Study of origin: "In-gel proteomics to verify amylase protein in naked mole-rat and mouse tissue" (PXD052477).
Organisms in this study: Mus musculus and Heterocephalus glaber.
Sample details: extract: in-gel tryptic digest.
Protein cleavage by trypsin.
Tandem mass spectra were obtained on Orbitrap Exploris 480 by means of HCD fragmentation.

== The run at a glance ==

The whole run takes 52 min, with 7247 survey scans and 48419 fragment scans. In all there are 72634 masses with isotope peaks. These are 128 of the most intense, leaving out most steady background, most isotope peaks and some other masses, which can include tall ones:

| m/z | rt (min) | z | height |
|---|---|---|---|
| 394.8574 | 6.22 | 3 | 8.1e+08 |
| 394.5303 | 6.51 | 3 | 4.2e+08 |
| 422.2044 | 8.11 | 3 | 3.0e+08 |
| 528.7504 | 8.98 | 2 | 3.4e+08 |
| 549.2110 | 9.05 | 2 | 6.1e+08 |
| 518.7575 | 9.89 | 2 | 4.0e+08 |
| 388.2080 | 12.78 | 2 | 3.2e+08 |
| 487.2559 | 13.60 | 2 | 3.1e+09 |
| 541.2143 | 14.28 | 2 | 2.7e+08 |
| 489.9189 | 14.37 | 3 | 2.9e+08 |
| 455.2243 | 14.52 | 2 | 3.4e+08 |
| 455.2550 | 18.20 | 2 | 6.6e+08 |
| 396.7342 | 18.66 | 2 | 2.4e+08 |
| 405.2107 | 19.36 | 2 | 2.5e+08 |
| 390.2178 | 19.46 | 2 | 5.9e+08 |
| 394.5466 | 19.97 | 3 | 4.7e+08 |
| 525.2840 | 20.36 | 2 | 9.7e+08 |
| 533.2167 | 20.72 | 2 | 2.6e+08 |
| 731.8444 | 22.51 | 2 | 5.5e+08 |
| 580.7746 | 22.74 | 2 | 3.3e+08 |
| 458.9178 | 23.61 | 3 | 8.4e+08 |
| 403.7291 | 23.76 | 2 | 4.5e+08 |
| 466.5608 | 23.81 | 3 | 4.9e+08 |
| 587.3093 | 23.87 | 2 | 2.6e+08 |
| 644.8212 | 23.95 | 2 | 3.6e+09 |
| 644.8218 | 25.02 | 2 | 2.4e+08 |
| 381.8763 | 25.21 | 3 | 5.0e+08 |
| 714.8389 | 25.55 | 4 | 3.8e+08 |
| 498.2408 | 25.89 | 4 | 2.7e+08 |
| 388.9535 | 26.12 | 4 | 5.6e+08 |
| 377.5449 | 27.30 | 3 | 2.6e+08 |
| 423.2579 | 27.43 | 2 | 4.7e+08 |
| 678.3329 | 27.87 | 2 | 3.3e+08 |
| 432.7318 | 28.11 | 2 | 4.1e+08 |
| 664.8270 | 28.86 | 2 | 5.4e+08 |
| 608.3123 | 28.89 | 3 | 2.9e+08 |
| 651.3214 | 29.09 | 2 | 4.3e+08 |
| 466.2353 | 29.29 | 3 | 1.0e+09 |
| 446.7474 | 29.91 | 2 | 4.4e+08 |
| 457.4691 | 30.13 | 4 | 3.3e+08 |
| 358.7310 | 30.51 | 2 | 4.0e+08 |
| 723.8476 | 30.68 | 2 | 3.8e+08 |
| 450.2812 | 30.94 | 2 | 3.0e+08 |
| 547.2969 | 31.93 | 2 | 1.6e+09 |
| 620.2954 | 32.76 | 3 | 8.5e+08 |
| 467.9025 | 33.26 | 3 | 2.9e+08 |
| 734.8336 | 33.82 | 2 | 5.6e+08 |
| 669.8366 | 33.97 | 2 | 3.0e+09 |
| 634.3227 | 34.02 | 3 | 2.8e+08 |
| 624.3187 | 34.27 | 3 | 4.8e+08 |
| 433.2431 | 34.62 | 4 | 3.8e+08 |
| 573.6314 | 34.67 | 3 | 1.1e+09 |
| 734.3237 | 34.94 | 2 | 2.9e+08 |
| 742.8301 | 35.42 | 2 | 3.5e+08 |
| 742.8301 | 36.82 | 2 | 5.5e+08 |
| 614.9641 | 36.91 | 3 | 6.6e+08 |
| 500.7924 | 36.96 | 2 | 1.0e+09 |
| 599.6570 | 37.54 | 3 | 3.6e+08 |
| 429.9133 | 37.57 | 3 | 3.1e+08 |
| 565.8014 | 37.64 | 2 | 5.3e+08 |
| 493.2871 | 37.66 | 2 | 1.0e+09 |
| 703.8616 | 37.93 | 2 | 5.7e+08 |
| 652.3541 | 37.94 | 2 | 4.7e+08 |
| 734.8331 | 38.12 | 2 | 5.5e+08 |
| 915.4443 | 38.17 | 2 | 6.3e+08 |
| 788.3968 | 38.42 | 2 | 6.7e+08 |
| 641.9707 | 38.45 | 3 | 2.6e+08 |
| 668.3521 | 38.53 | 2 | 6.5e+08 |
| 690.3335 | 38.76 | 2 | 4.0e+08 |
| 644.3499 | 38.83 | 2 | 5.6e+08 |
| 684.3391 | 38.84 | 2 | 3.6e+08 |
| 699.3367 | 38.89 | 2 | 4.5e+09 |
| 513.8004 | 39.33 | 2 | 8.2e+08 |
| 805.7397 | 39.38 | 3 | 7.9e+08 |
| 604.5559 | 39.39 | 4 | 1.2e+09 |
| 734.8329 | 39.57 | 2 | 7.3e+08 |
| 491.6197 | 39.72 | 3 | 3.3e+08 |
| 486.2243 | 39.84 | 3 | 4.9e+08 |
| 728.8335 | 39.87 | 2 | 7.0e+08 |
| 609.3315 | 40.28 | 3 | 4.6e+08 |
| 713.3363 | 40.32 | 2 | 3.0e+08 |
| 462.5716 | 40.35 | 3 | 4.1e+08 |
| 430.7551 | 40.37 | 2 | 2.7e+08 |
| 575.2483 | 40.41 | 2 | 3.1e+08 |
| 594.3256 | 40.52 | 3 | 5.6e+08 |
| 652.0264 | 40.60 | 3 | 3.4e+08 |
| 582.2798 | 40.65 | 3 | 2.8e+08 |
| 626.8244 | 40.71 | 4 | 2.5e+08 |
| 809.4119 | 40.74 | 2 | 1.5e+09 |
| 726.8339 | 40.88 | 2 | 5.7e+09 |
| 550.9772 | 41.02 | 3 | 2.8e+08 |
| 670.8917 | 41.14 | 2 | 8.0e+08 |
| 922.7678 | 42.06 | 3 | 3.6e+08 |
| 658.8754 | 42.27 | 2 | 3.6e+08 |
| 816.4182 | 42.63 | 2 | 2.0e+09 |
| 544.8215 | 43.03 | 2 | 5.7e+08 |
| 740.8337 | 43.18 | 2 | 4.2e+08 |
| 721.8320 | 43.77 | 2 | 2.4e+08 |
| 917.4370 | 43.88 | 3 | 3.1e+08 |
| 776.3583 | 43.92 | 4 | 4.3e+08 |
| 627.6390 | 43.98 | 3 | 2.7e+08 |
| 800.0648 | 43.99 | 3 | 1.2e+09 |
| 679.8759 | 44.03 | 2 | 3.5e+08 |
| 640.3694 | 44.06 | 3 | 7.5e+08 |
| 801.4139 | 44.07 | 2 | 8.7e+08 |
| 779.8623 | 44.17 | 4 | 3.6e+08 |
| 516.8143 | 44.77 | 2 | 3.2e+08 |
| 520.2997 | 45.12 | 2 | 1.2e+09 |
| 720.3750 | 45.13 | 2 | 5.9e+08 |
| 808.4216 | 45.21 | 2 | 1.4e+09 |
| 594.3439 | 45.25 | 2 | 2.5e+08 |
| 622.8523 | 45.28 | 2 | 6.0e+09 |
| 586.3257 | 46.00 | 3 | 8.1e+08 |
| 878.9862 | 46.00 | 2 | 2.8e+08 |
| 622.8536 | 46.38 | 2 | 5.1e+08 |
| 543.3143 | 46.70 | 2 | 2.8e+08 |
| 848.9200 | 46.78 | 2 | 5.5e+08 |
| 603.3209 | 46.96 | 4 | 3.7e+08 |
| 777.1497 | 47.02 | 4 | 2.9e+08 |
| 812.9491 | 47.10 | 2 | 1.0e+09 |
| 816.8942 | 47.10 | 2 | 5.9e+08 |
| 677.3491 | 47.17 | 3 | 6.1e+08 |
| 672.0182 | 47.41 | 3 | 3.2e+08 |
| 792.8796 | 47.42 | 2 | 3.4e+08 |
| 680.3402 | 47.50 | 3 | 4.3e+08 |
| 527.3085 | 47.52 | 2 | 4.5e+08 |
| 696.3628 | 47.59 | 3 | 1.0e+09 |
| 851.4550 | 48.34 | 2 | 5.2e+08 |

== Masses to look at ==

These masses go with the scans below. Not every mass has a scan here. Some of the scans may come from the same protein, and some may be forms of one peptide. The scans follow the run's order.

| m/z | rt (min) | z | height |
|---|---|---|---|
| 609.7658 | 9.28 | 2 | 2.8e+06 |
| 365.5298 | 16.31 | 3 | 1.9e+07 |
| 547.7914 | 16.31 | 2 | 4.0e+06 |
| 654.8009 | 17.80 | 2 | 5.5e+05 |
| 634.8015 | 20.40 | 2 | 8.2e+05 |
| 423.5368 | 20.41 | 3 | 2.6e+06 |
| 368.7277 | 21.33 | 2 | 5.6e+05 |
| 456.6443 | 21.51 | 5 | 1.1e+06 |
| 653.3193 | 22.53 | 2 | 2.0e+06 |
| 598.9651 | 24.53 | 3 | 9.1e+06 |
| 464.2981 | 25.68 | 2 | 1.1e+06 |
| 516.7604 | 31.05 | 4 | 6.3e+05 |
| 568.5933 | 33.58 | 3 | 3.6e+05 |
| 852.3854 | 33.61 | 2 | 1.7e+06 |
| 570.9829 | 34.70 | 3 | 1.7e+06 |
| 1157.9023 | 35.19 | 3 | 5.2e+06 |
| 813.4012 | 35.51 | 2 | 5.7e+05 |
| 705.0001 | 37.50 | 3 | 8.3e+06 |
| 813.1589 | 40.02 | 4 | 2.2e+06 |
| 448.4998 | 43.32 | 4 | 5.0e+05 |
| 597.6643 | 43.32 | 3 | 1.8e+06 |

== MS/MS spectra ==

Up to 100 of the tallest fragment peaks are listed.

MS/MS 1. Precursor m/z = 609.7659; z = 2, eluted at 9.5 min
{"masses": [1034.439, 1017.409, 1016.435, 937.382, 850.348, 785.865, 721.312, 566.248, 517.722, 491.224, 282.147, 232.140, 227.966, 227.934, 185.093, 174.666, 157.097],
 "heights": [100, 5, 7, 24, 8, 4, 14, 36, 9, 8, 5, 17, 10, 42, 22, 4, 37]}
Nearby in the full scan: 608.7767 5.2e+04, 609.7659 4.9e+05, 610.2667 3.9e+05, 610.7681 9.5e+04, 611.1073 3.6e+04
First choice: SPPSETEGSDGR
Certainty: almost certain
From: Phosphatidylinositol 5-phosphate 4-kinase type-2 gamma (Pip4k2c, Q91XU3, Mus musculus)
Explained peaks:
232.14  y2 +GR
491.22  y5 +GSD
721.31  y7 +TE
850.35  y8 +E
937.38  y9 +S
1034.44  y10 +P
517.72  y10²⁺
566.25  y11²⁺ +P
185.09  b2 +SP
282.15  b3 +P
1016.44  y10-H2O
1017.41  y10-NH3
157.10  a2

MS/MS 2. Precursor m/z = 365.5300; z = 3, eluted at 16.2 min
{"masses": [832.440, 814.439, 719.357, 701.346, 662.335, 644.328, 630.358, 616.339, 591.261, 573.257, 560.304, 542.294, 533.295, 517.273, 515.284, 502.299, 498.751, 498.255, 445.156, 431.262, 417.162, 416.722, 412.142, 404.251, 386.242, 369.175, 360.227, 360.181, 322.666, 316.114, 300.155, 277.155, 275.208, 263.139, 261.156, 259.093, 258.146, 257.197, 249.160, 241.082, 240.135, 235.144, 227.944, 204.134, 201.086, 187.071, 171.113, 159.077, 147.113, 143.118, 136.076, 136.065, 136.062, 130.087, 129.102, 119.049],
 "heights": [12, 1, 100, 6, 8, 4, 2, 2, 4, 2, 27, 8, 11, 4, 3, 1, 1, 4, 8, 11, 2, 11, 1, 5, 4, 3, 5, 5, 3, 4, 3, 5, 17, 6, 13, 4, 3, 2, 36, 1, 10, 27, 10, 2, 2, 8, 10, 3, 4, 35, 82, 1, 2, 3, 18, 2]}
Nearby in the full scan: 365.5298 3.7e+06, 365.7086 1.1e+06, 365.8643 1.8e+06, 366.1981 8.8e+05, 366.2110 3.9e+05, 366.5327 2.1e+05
First choice: VYIGEEEKK
Certainty: almost certain
From: Phosphatidylinositol 5-phosphate 4-kinase type-2 gamma (Pip4k2c, Q91XU3, Mus musculus)
Explained peaks:
147.11  y1 +K
275.21  y2 +K
404.25  y3 +E
533.30  y4 +E
662.34  y5 +E
719.36  y6 +G
360.18  y6²⁺
832.44  y7 +I
416.72  y7²⁺
498.26  y8²⁺ +Y
263.14  b2 +VY
129.10  y1-H2O
130.09  y1-NH3
257.20  y2-H2O
386.24  y3-H2O
515.28  y4-H2O
258.15  y4-H2O²⁺
644.33  y5-H2O
322.67  y5-H2O²⁺
701.35  y6-H2O
235.14  a2
143.12  int(IG-CO)
159.08  int(GE-CO)
171.11  int(IG)
187.07  int(GE)
241.08  int(EE-H2O)
249.16  int(YI-CO)
259.09  int(EE)
277.16  int(YI)
300.16  int(IGE)
316.11  int(GEE)
445.16  int(GEEE)
136.08  Imm-Y

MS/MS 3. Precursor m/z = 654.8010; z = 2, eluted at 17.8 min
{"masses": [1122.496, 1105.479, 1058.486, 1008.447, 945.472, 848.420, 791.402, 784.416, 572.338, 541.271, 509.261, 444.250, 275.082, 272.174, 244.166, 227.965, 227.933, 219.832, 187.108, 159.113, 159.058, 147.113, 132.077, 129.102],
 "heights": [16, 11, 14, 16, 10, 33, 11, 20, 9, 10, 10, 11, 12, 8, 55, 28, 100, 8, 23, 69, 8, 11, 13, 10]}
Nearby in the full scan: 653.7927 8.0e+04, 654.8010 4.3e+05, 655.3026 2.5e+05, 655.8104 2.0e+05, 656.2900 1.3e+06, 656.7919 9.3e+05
First choice: SVNC(+57.02)GTM(+15.99)VAQ(+0.98)PK
Certainty: almost certain
From: Septin (Septin7, E9Q1G8, Mus musculus)
Explained peaks:
147.11  y1 +K
244.17  y2 +P
444.25  y4 +AQ(+0.98)
791.40  y7 +TM(+15.99)V
848.42  y8 +G
1008.45  y9 +C(+57.02)
1122.50  y10 +N
187.11  b2 +SV
129.10  y1-H2O
1105.48  y10-NH3
159.11  a2
275.08  int(NC(+57.02))

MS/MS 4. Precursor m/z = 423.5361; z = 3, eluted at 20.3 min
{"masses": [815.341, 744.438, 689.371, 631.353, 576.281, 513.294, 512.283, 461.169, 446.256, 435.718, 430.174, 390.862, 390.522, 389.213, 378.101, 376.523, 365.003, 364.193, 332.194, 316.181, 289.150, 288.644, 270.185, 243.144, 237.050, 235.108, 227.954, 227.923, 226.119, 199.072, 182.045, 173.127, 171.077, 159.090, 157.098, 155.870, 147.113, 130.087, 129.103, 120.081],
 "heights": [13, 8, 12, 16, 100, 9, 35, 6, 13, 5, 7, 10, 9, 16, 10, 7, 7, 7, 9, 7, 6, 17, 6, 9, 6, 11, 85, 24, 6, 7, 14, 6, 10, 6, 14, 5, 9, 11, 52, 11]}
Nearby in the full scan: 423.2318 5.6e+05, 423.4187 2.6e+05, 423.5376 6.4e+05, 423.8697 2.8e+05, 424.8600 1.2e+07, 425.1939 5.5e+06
First choice: DM(+15.99)DFLNKNQK
Certainty: almost certain
From: Phosphatidylinositol 5-phosphate 4-kinase type-2 gamma (Pip4k2c, Q91XU3, Mus musculus)
Explained peaks:
147.11  y1 +K
389.21  y3 +NQ
631.35  y5 +NK
316.18  y5²⁺
744.44  y6 +L
446.26  y7²⁺ +F
378.10  b3 +DM(+15.99)D
129.10  y1-H2O
130.09  y1-NH3
199.07  b2-CH4SO
461.17  b4-CH4SO
120.08  Imm-F

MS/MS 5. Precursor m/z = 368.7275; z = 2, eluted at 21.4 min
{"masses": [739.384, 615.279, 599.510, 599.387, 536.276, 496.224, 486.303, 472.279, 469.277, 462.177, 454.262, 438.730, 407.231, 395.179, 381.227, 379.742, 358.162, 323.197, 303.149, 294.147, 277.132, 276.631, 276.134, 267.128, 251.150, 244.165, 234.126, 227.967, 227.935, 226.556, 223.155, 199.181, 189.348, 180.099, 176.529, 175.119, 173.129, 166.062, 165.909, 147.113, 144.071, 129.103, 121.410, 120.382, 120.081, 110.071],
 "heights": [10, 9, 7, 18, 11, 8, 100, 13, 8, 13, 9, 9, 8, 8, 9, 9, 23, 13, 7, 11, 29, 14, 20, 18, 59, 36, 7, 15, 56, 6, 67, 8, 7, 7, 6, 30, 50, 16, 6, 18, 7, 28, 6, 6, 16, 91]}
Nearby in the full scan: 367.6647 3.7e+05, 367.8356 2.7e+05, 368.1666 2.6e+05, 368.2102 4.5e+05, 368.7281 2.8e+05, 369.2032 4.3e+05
First choice: HLPGKGK
Certainty: less likely
From: Small lysine-rich protein 1 (GW7_16789, G5BH85, Heterocephalus glaber), if the peptide is right
Explained peaks:
147.11  y1 +K
486.30  y5
599.39  y6 +L
251.15  b2 +HL
129.10  y1-H2O
469.28  y5-NH3
223.16  a2
110.07  Imm-H

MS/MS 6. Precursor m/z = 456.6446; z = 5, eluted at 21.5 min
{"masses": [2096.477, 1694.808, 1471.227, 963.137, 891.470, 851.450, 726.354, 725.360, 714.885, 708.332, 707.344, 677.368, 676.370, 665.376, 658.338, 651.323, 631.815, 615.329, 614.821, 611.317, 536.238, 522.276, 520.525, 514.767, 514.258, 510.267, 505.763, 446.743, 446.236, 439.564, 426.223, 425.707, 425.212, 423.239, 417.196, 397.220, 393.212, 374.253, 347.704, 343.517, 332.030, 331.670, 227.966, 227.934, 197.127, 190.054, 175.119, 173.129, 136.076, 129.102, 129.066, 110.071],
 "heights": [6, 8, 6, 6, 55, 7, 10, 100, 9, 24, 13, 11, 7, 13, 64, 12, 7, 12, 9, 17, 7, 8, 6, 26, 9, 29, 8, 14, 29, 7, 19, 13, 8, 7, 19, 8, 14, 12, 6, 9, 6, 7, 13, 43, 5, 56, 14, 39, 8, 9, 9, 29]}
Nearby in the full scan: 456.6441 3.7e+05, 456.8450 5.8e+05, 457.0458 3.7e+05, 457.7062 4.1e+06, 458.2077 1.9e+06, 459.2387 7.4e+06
First choice: TVKHGAGAEISTVHPEQYAKR
Certainty: highly likely
From: Phosphatidylinositol 5-phosphate 4-kinase type-2 gamma (Pip4k2c, Q91XU3, Mus musculus)
Explained peaks:
175.12  y1 +R
374.25  y3 +AK
665.38  y5 +QY
891.47  y7 +PE
446.24  y7²⁺
514.77  y8²⁺ +H
343.52  y8³⁺
614.82  y10²⁺ +TV
658.34  y11²⁺ +S
714.89  y12²⁺ +I
851.45  b9
426.22  b9²⁺
505.76  y8-H2O²⁺
173.13  a2
425.21  int(STVH)
110.07  Imm-H
136.08  Imm-Y

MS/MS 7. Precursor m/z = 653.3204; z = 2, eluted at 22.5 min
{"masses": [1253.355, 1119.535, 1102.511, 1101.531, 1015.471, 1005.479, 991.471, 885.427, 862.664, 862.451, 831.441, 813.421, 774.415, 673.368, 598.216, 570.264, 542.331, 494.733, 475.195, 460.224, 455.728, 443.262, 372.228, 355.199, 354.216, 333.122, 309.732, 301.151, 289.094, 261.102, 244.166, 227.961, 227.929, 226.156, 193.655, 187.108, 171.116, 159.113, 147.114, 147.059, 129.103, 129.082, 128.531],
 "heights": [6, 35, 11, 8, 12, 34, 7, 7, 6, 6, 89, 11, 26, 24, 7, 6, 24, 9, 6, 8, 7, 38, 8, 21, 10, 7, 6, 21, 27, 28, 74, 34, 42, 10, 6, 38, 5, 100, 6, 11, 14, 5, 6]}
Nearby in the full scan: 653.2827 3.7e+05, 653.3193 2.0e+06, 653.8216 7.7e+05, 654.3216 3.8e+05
Compared with scan 3, this peptide measures about 2.96 Da lighter. Shared peaks include that scan's b2, y1 and y2. Moved by the same mass: scan 3's y9 to 1005.48, y10 to 1119.54.
First choice: SVNC(+71.04)GTMVAQPK
Certainty: highly likely
From: Septin (Septin7, E9Q1G8, Mus musculus)
Explained peaks:
147.11  y1 +K
244.17  y2 +P
372.23  y3 +Q
443.26  y4 +A
542.33  y5 +V
673.37  y6 +M
774.42  y7 +T
831.44  y8 +G
1005.48  y9 +C(+71.04)
1119.54  y10 +N
187.11  b2 +SV
301.15  b3 +N
475.20  b4 +C(+71.04)
129.10  y1-H2O
226.16  y2-H2O
354.22  y3-H2O
355.20  y3-NH3
813.42  y8-H2O
494.73  y9-NH3²⁺
1101.53  y10-H2O
1102.51  y10-NH3
159.11  a2
333.12  int(C(+71.04)GT)

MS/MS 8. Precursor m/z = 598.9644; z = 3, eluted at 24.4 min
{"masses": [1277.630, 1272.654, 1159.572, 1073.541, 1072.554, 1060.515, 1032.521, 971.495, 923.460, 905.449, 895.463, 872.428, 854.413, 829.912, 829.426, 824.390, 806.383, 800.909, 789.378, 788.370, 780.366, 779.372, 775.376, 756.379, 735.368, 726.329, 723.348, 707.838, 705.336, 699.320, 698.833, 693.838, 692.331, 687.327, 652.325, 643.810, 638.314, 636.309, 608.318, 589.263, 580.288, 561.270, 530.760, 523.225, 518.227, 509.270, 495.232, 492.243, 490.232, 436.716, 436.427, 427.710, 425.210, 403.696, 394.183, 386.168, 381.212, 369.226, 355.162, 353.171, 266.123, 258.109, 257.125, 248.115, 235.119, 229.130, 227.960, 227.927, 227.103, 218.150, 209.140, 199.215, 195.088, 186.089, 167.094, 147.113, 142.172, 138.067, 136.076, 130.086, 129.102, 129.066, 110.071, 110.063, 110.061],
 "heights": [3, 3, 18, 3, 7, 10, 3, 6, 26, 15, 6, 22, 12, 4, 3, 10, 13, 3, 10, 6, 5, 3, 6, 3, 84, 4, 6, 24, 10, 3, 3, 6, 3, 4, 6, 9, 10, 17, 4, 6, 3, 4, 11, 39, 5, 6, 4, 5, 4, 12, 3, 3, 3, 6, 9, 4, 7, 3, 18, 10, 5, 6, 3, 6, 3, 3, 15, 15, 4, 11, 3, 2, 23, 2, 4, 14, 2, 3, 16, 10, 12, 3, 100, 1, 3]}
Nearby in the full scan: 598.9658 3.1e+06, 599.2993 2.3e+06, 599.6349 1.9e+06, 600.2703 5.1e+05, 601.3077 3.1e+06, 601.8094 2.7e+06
First choice: HGAGAEISTVHPEQYAK
Certainty: almost certain
From: Phosphatidylinositol 5-phosphate 4-kinase type-2 gamma (Pip4k2c, Q91XU3, Mus musculus)
Explained peaks:
147.11  y1 +K
218.15  y2 +A
381.21  y3 +Y
509.27  y4 +Q
638.31  y5 +E
735.37  y6 +P
872.43  y7 +H
436.72  y7²⁺
971.50  y8 +V
1072.55  y9 +T
1159.57  y10 +S
580.29  y10²⁺
1272.65  y11 +I
800.91  y15²⁺
195.09  b2 +HG
266.12  b3 +A
394.18  b5 +GA
523.23  b6 +E
636.31  b7 +I
723.35  b8 +S
824.39  b9 +T
923.46  b10 +V
1060.52  b11 +H
530.76  b11²⁺
643.81  b13²⁺ +PE
707.84  b14²⁺ +Q
789.38  b15²⁺ +Y
129.10  y1-H2O
130.09  y1-NH3
492.24  y4-NH3
854.41  y7-H2O
427.71  y7-H2O²⁺
756.38  y14-H2O²⁺
248.12  b3-H2O
705.34  b8-H2O
353.17  b8-H2O²⁺
806.38  b9-H2O
403.70  b9-H2O²⁺
905.45  b10-H2O
698.83  b14-H2O²⁺
699.32  b14-NH3²⁺
780.37  b15-H2O²⁺
167.09  a2
495.23  a6
608.32  a7
895.46  a10
1032.52  a11
129.07  int(GA)
186.09  int(GAG)
227.10  int(PE)
235.12  int(HP)
257.13  int(GAGA)
258.11  int(EQ)
355.16  int(PEQ)
518.23  int(PEQY)
589.26  int(PEQYA)
110.07  Imm-H
136.08  Imm-Y

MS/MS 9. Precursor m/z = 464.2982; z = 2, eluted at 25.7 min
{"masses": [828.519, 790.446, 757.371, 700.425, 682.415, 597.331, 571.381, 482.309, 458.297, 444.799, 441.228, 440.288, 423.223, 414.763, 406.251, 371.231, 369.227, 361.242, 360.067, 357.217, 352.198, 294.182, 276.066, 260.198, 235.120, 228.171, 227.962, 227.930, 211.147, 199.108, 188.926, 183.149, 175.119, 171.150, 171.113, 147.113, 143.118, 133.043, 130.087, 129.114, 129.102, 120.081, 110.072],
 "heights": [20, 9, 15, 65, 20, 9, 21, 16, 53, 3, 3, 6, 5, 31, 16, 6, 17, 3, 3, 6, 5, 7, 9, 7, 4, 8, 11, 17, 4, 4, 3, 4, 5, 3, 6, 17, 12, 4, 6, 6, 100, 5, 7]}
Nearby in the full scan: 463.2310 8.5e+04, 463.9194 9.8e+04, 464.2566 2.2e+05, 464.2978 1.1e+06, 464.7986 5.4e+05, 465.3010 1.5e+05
First choice: VKELPTLK
Certainty: almost certain
From: Phosphatidylinositol 5-phosphate 4-kinase type-2 gamma (Pip4k2c, Q91XU3, Mus musculus)
Explained peaks:
147.11  y1 +K
260.20  y2 +L
361.24  y3 +T
458.30  y4 +P
571.38  y5 +L
700.43  y6 +E
828.52  y7 +K
414.76  y7²⁺
228.17  b2 +VK
357.22  b3 +E
129.10  y1-H2O
130.09  y1-NH3
440.29  y4-H2O
682.42  y6-H2O
406.25  y7-NH3²⁺
211.15  b2-NH3
171.11  int(PT-CO)
199.11  int(PT)
371.23  int(KEL)

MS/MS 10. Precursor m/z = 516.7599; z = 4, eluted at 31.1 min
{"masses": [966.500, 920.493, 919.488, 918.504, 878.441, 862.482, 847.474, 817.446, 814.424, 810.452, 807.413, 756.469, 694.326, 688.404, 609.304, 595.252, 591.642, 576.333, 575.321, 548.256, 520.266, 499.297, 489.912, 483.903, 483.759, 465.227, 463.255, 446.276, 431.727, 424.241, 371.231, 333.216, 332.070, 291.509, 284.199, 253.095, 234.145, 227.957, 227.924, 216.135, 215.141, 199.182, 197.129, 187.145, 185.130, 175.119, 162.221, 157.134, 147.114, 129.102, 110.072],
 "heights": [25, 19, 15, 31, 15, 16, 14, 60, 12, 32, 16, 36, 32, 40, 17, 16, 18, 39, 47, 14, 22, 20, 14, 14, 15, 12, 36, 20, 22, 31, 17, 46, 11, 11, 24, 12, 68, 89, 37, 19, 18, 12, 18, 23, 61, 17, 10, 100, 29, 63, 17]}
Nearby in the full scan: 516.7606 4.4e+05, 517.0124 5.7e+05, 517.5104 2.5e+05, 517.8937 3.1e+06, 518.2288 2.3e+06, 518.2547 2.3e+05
First choice: unassigned

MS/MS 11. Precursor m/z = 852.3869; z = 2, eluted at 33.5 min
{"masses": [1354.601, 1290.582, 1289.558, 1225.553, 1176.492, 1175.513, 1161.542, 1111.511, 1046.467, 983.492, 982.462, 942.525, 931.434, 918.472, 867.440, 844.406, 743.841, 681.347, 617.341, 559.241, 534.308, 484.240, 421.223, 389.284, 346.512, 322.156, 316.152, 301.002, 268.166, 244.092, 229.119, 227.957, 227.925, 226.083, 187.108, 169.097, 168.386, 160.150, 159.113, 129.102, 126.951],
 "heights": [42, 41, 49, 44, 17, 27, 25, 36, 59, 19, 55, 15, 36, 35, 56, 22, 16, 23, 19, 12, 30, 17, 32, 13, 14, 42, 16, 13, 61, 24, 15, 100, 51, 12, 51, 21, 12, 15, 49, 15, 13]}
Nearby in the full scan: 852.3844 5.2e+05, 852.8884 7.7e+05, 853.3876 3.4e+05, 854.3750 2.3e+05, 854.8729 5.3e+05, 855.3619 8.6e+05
First choice: VSVENEDSYM(+15.99)LVM(+15.99)R
Certainty: almost certain
From: Phosphatidylinositol 5-phosphate 4-kinase type-2 gamma (Pip4k2c, Q91XU3, Mus musculus)
Explained peaks:
322.16  y2 +M(+15.99)R
421.22  y3 +V
534.31  y4 +L
681.35  y5 +M(+15.99)
844.41  y6 +Y
931.43  y7 +S
1046.47  y8 +D
1175.51  y9 +E
1289.56  y10 +N
187.11  b2 +VS
867.44  y7-CH4SO
982.46  y8-CH4SO
1111.51  y9-CH4SO
1225.55  y10-CH4SO
1354.60  y11-CH4SO
169.10  b2-H2O
268.17  b3-H2O
159.11  a2
316.15  int(SVE)

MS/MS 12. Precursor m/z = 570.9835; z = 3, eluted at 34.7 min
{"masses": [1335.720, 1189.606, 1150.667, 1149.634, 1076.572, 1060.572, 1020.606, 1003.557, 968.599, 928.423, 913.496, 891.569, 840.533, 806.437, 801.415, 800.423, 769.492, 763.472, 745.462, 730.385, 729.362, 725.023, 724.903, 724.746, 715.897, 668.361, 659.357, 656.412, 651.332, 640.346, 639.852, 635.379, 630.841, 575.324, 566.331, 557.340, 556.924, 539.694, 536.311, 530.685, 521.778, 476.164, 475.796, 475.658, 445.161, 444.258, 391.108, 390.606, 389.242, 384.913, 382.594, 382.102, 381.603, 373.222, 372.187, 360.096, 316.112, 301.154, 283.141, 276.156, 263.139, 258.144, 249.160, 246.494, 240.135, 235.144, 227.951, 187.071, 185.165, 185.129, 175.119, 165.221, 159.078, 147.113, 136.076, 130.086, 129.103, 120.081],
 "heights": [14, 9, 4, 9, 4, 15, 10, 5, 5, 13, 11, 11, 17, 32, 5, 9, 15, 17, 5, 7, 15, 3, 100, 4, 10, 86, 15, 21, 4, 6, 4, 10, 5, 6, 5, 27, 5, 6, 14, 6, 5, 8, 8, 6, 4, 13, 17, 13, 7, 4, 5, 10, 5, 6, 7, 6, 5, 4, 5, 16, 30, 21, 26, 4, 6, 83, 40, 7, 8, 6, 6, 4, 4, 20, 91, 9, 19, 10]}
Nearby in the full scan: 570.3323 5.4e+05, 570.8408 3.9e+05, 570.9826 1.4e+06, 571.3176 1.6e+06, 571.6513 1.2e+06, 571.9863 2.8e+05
Relative to scan 2, the neutral mass is about 616.36 Da heavier. Recurring here: scan 2's b2 and y1. Shifted by that mass, divided by the ion's charge: that scan's y2 to 891.57 (y7 here), y3 to 1020.61 (y8 here), y4 to 1149.63 (y9 here), y6 to 1335.72 (y11 here), y6²⁺ to 668.36 (y11²⁺ here).
First choice: VYIGEEEKKVFLEK
Certainty: almost certain
From: Phosphatidylinositol 5-phosphate 4-kinase type-2 gamma (Pip4k2c, Q91XU3, Mus musculus)
Explained peaks:
147.11  y1 +K
276.16  y2 +E
389.24  y3 +L
536.31  y4 +F
635.38  y5 +V
763.47  y6 +K
891.57  y7 +K
1020.61  y8 +E
1149.63  y9 +E
575.32  y9²⁺
639.85  y10²⁺ +E
1335.72  y11 +G
668.36  y11²⁺
724.90  y12²⁺ +I
806.44  y13²⁺ +Y
263.14  b2 +VY
1076.57  b9
129.10  y1-H2O
130.09  y1-NH3
258.14  y2-H2O
745.46  y6-H2O
566.33  y9-H2O²⁺
630.84  y10-H2O²⁺
659.36  y11-H2O²⁺
715.90  y12-H2O²⁺
235.14  a2
159.08  int(GE-CO)
187.07  int(GE)
316.11  int(GEE)
445.16  int(GEEE)
120.08  Imm-F
136.08  Imm-Y

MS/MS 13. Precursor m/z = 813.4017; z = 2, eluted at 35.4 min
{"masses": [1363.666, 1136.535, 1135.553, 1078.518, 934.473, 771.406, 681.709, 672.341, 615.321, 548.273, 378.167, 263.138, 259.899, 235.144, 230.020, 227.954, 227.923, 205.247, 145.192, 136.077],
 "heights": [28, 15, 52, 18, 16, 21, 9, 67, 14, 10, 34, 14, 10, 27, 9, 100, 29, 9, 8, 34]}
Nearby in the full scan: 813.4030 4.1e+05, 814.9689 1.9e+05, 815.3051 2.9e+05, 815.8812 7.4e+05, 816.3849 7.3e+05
First choice: YVDLGGSYVGPTQNR
Certainty: almost certain
From: Amine oxidase (MAOB, A0A0P6JED9, Heterocephalus glaber)
Explained peaks:
615.32  y5
672.34  y6 +G
771.41  y7 +V
934.47  y8 +Y
1078.52  y10 +GS
1135.55  y11 +G
1363.67  y13 +DL
263.14  b2 +YV
378.17  b3 +D
548.27  b5 +LG
235.14  a2
136.08  Imm-Y

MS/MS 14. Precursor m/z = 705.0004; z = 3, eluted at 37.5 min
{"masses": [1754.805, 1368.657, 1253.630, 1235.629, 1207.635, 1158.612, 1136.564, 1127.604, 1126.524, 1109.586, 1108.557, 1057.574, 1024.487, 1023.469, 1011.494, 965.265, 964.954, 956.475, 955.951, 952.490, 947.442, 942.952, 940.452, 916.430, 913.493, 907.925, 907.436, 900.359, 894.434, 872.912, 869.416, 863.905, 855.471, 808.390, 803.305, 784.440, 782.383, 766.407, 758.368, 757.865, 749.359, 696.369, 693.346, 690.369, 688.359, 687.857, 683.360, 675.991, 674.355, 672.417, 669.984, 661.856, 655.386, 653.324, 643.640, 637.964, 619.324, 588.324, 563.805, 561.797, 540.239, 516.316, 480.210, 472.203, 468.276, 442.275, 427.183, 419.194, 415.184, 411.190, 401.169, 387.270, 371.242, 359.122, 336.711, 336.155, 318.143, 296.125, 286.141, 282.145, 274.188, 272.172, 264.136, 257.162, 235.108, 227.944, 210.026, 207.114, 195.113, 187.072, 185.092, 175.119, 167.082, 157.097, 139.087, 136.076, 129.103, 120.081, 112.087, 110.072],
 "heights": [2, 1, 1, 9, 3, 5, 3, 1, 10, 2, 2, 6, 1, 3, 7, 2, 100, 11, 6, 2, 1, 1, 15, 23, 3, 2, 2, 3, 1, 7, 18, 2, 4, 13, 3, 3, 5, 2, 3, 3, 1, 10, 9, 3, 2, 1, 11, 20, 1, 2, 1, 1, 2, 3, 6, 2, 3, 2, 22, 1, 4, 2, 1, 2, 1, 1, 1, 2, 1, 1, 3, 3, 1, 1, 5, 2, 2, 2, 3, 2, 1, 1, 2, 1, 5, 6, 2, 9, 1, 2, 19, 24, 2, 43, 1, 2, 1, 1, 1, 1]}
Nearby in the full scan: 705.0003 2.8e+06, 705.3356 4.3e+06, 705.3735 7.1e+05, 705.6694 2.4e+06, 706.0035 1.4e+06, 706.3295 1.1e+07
Against scan 1, the neutral mass is about 894.46 Da heavier. The peaks in common include scan 1's b2 and b3. Moved by the same mass, divided by the ion's charge: scan 1's y10²⁺ to 964.95 (y17²⁺ here).
First choice: SPPSETEGSDGRFLISYDR
Certainty: almost certain
From: Phosphatidylinositol 5-phosphate 4-kinase type-2 gamma (Pip4k2c, Q91XU3, Mus musculus)
Explained peaks:
175.12  y1 +R
540.24  y4 +SYD
653.32  y5 +I
766.41  y6 +L
563.81  y9²⁺ +GRF
693.35  y12²⁺ +GSD
757.87  y13²⁺ +E
808.39  y14²⁺ +T
872.91  y15²⁺ +E
916.43  y16²⁺ +S
964.95  y17²⁺ +P
643.64  y17³⁺
675.99  y18³⁺ +P
185.09  b2 +SP
282.15  b3 +P
1368.66  y12-NH3
749.36  y13-NH3²⁺
863.91  y15-H2O²⁺
955.95  y17-H2O²⁺
167.08  b2-H2O
264.14  b3-H2O
480.21  b5-H2O
157.10  a2
187.07  int(EG)
195.11  int(PP)
411.19  int(PPSE)
415.18  int(PSET)
112.09  Imm-R-NH3
120.08  Imm-F
136.08  Imm-Y
758.37  y13²⁺ isotope

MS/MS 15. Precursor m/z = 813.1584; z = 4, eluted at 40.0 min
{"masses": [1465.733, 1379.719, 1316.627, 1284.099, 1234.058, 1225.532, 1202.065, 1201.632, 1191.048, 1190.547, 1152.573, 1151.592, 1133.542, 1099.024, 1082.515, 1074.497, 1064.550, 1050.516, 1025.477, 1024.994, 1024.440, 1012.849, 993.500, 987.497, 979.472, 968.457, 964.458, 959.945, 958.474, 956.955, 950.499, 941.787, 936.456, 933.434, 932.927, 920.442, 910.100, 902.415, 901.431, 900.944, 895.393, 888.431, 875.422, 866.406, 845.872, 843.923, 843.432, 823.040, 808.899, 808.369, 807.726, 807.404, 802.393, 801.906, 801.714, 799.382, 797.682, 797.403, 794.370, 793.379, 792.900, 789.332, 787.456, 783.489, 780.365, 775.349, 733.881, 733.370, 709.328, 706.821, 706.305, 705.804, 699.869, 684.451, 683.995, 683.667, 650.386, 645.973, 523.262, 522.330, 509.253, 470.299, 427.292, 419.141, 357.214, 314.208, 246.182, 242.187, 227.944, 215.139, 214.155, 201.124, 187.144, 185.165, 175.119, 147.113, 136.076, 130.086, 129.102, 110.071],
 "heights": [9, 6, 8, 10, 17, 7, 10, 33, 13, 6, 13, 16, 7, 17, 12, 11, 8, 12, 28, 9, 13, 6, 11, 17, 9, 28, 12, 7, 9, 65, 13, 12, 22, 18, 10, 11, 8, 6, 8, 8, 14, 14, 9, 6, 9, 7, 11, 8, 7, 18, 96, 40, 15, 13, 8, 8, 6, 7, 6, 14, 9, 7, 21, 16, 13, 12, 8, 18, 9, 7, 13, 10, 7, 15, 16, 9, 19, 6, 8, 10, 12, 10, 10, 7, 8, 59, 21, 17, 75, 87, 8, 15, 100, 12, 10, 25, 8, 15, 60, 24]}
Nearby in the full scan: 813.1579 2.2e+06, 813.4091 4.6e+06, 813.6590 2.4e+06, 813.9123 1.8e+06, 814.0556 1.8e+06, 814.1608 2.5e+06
First choice: TLVIKEVSSEDIADM(+15.99)HSNLSNYHQYIVK
Certainty: almost certain
From: Phosphatidylinositol 5-phosphate 4-kinase type-2 gamma (Pip4k2c, Q91XU3, Mus musculus)
Explained peaks:
147.11  y1 +K
246.18  y2 +V
522.33  y4 +YI
650.39  y5 +Q
787.46  y6 +H
950.50  y7 +Y
1064.55  y8 +N
1151.59  y9 +S
1465.73  y12 +SNL
733.37  y12²⁺
801.91  y13²⁺ +H
875.42  y14²⁺ +M(+15.99)
932.93  y15²⁺ +D
968.46  y16²⁺ +A
645.97  y16³⁺
1024.99  y17²⁺ +I
683.67  y17³⁺
1082.52  y18²⁺ +D
1190.55  y20²⁺ +SE
1234.06  y21²⁺ +S
823.04  y21³⁺
941.79  y24³⁺ +KEV
979.47  y25³⁺ +I
215.14  b2 +TL
314.21  b3 +V
427.29  b4 +I
783.49  b7 +KEV
1201.63  b11
936.46  b17²⁺
910.10  b24³⁺
964.46  b25³⁺ +Y
129.10  y1-H2O
130.09  y1-NH3
792.90  y13-H2O²⁺
793.38  y13-NH3²⁺
866.41  y14-H2O²⁺
959.95  y16-NH3²⁺
1050.52  y18-CH4SO²⁺
1202.07  y21-CH4SO²⁺
1225.53  y21-NH3²⁺
187.14  a2
808.90  prec-NH3⁴⁺
201.12  int(LS)
242.19  int(IK)
357.21  int(KEV)
419.14  int(SSED)
470.30  int(VIKE)
110.07  Imm-H
136.08  Imm-Y
933.43  y15²⁺ isotope
1191.05  y20²⁺ isotope

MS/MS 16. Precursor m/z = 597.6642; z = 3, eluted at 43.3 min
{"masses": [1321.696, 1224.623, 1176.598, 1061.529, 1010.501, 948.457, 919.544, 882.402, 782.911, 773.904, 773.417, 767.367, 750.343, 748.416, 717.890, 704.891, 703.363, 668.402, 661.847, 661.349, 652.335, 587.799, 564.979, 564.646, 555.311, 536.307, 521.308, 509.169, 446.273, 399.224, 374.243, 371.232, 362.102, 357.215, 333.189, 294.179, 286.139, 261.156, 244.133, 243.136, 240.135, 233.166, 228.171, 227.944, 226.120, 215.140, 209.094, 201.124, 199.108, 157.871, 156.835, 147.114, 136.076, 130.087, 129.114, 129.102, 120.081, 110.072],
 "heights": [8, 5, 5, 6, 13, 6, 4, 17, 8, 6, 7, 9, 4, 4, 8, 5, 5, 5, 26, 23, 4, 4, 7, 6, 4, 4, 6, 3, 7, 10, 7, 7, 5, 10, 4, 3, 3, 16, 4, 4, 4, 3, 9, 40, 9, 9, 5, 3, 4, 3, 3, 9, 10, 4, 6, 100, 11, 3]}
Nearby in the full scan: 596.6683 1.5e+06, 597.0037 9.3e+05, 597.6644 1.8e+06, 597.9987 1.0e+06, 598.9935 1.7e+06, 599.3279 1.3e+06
Relative to scan 9, this peptide measures about 863.39 Da heavier. Shared peaks include that scan's b2, b3 and y1. Moved by the same mass: that scan's y3 to 1224.62 (y10 here), y4 to 1321.70 (y11 here).
First choice: VKELPTLKDMDFLNK
Certainty: almost certain
From: Phosphatidylinositol 5-phosphate 4-kinase type-2 gamma (Pip4k2c, Q91XU3, Mus musculus)
Explained peaks:
147.11  y1 +K
261.16  y2 +N
374.24  y3 +L
521.31  y4 +F
767.37  y6 +MD
882.40  y7 +D
1010.50  y8 +K
1224.62  y10 +TL
1321.70  y11 +P
661.35  y11²⁺
717.89  y12²⁺ +L
564.65  y14³⁺ +KE
228.17  b2 +VK
357.22  b3 +E
668.40  b6 +LPT
129.10  y1-H2O
130.09  y1-NH3
244.13  y2-NH3
750.34  y6-NH3
652.34  y11-H2O²⁺
773.42  y13-H2O²⁺
773.90  y13-NH3²⁺
362.10  int(DMD)
371.23  int(KEL)
509.17  int(DMDF)
120.08  Imm-F
564.98  y14³⁺ isotope
661.85  y11²⁺ isotope

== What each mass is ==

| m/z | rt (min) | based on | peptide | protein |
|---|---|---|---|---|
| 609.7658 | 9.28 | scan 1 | SPPSETEGSDGR | Pip4k2c |
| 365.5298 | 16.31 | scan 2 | VYIGEEEKK | Pip4k2c |
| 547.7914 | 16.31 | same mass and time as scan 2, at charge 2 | VYIGEEEKK | Pip4k2c |
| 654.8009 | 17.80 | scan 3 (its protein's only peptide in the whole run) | SVNC(+57.02)GTM(+15.99)VAQ(+0.98)PK | Septin7 (rests on one peptide) |
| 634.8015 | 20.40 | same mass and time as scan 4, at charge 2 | DM(+15.99)DFLNKNQK | Pip4k2c |
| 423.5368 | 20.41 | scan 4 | DM(+15.99)DFLNKNQK | Pip4k2c |
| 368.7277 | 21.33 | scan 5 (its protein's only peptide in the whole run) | HLPGKGK (only a guess) | Small lysine-rich protein 1 (G5BH85), if the peptide is right (rests on one peptide) |
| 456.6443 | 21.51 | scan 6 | TVKHGAGAEISTVHPEQYAKR | Pip4k2c |
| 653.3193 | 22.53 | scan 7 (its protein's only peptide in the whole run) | SVNC(+71.04)GTMVAQPK | Septin7 (rests on one peptide) |
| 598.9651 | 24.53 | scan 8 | HGAGAEISTVHPEQYAK | Pip4k2c |
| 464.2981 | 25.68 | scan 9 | VKELPTLK | Pip4k2c |
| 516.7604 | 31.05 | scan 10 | not assigned | - |
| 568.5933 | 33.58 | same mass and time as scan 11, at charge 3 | VSVENEDSYM(+15.99)LVM(+15.99)R | Pip4k2c |
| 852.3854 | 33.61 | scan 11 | VSVENEDSYM(+15.99)LVM(+15.99)R | Pip4k2c |
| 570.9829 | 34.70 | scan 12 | VYIGEEEKKVFLEK | Pip4k2c |
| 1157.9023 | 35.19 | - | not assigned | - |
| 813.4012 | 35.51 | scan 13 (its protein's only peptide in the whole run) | YVDLGGSYVGPTQNR | MAOB (rests on one peptide) |
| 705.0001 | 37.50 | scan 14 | SPPSETEGSDGRFLISYDR | Pip4k2c |
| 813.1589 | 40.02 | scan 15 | TLVIKEVSSEDIADM(+15.99)HSNLSNYHQYIVK | Pip4k2c |
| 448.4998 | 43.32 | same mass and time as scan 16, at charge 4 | VKELPTLKDMDFLNK | Pip4k2c |
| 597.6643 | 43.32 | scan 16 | VKELPTLKDMDFLNK | Pip4k2c |

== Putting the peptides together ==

- Scans 1, 2, 4, 6, 8, 9, 11, 12, 14, 15 and 16: 11 peptides of Phosphatidylinositol 5-phosphate 4-kinase type-2 gamma (Pip4k2c, Q91XU3, Mus musculus). These scans cover residues 129-175, 191-204, 234-265 and 391-411 of its 421 residues.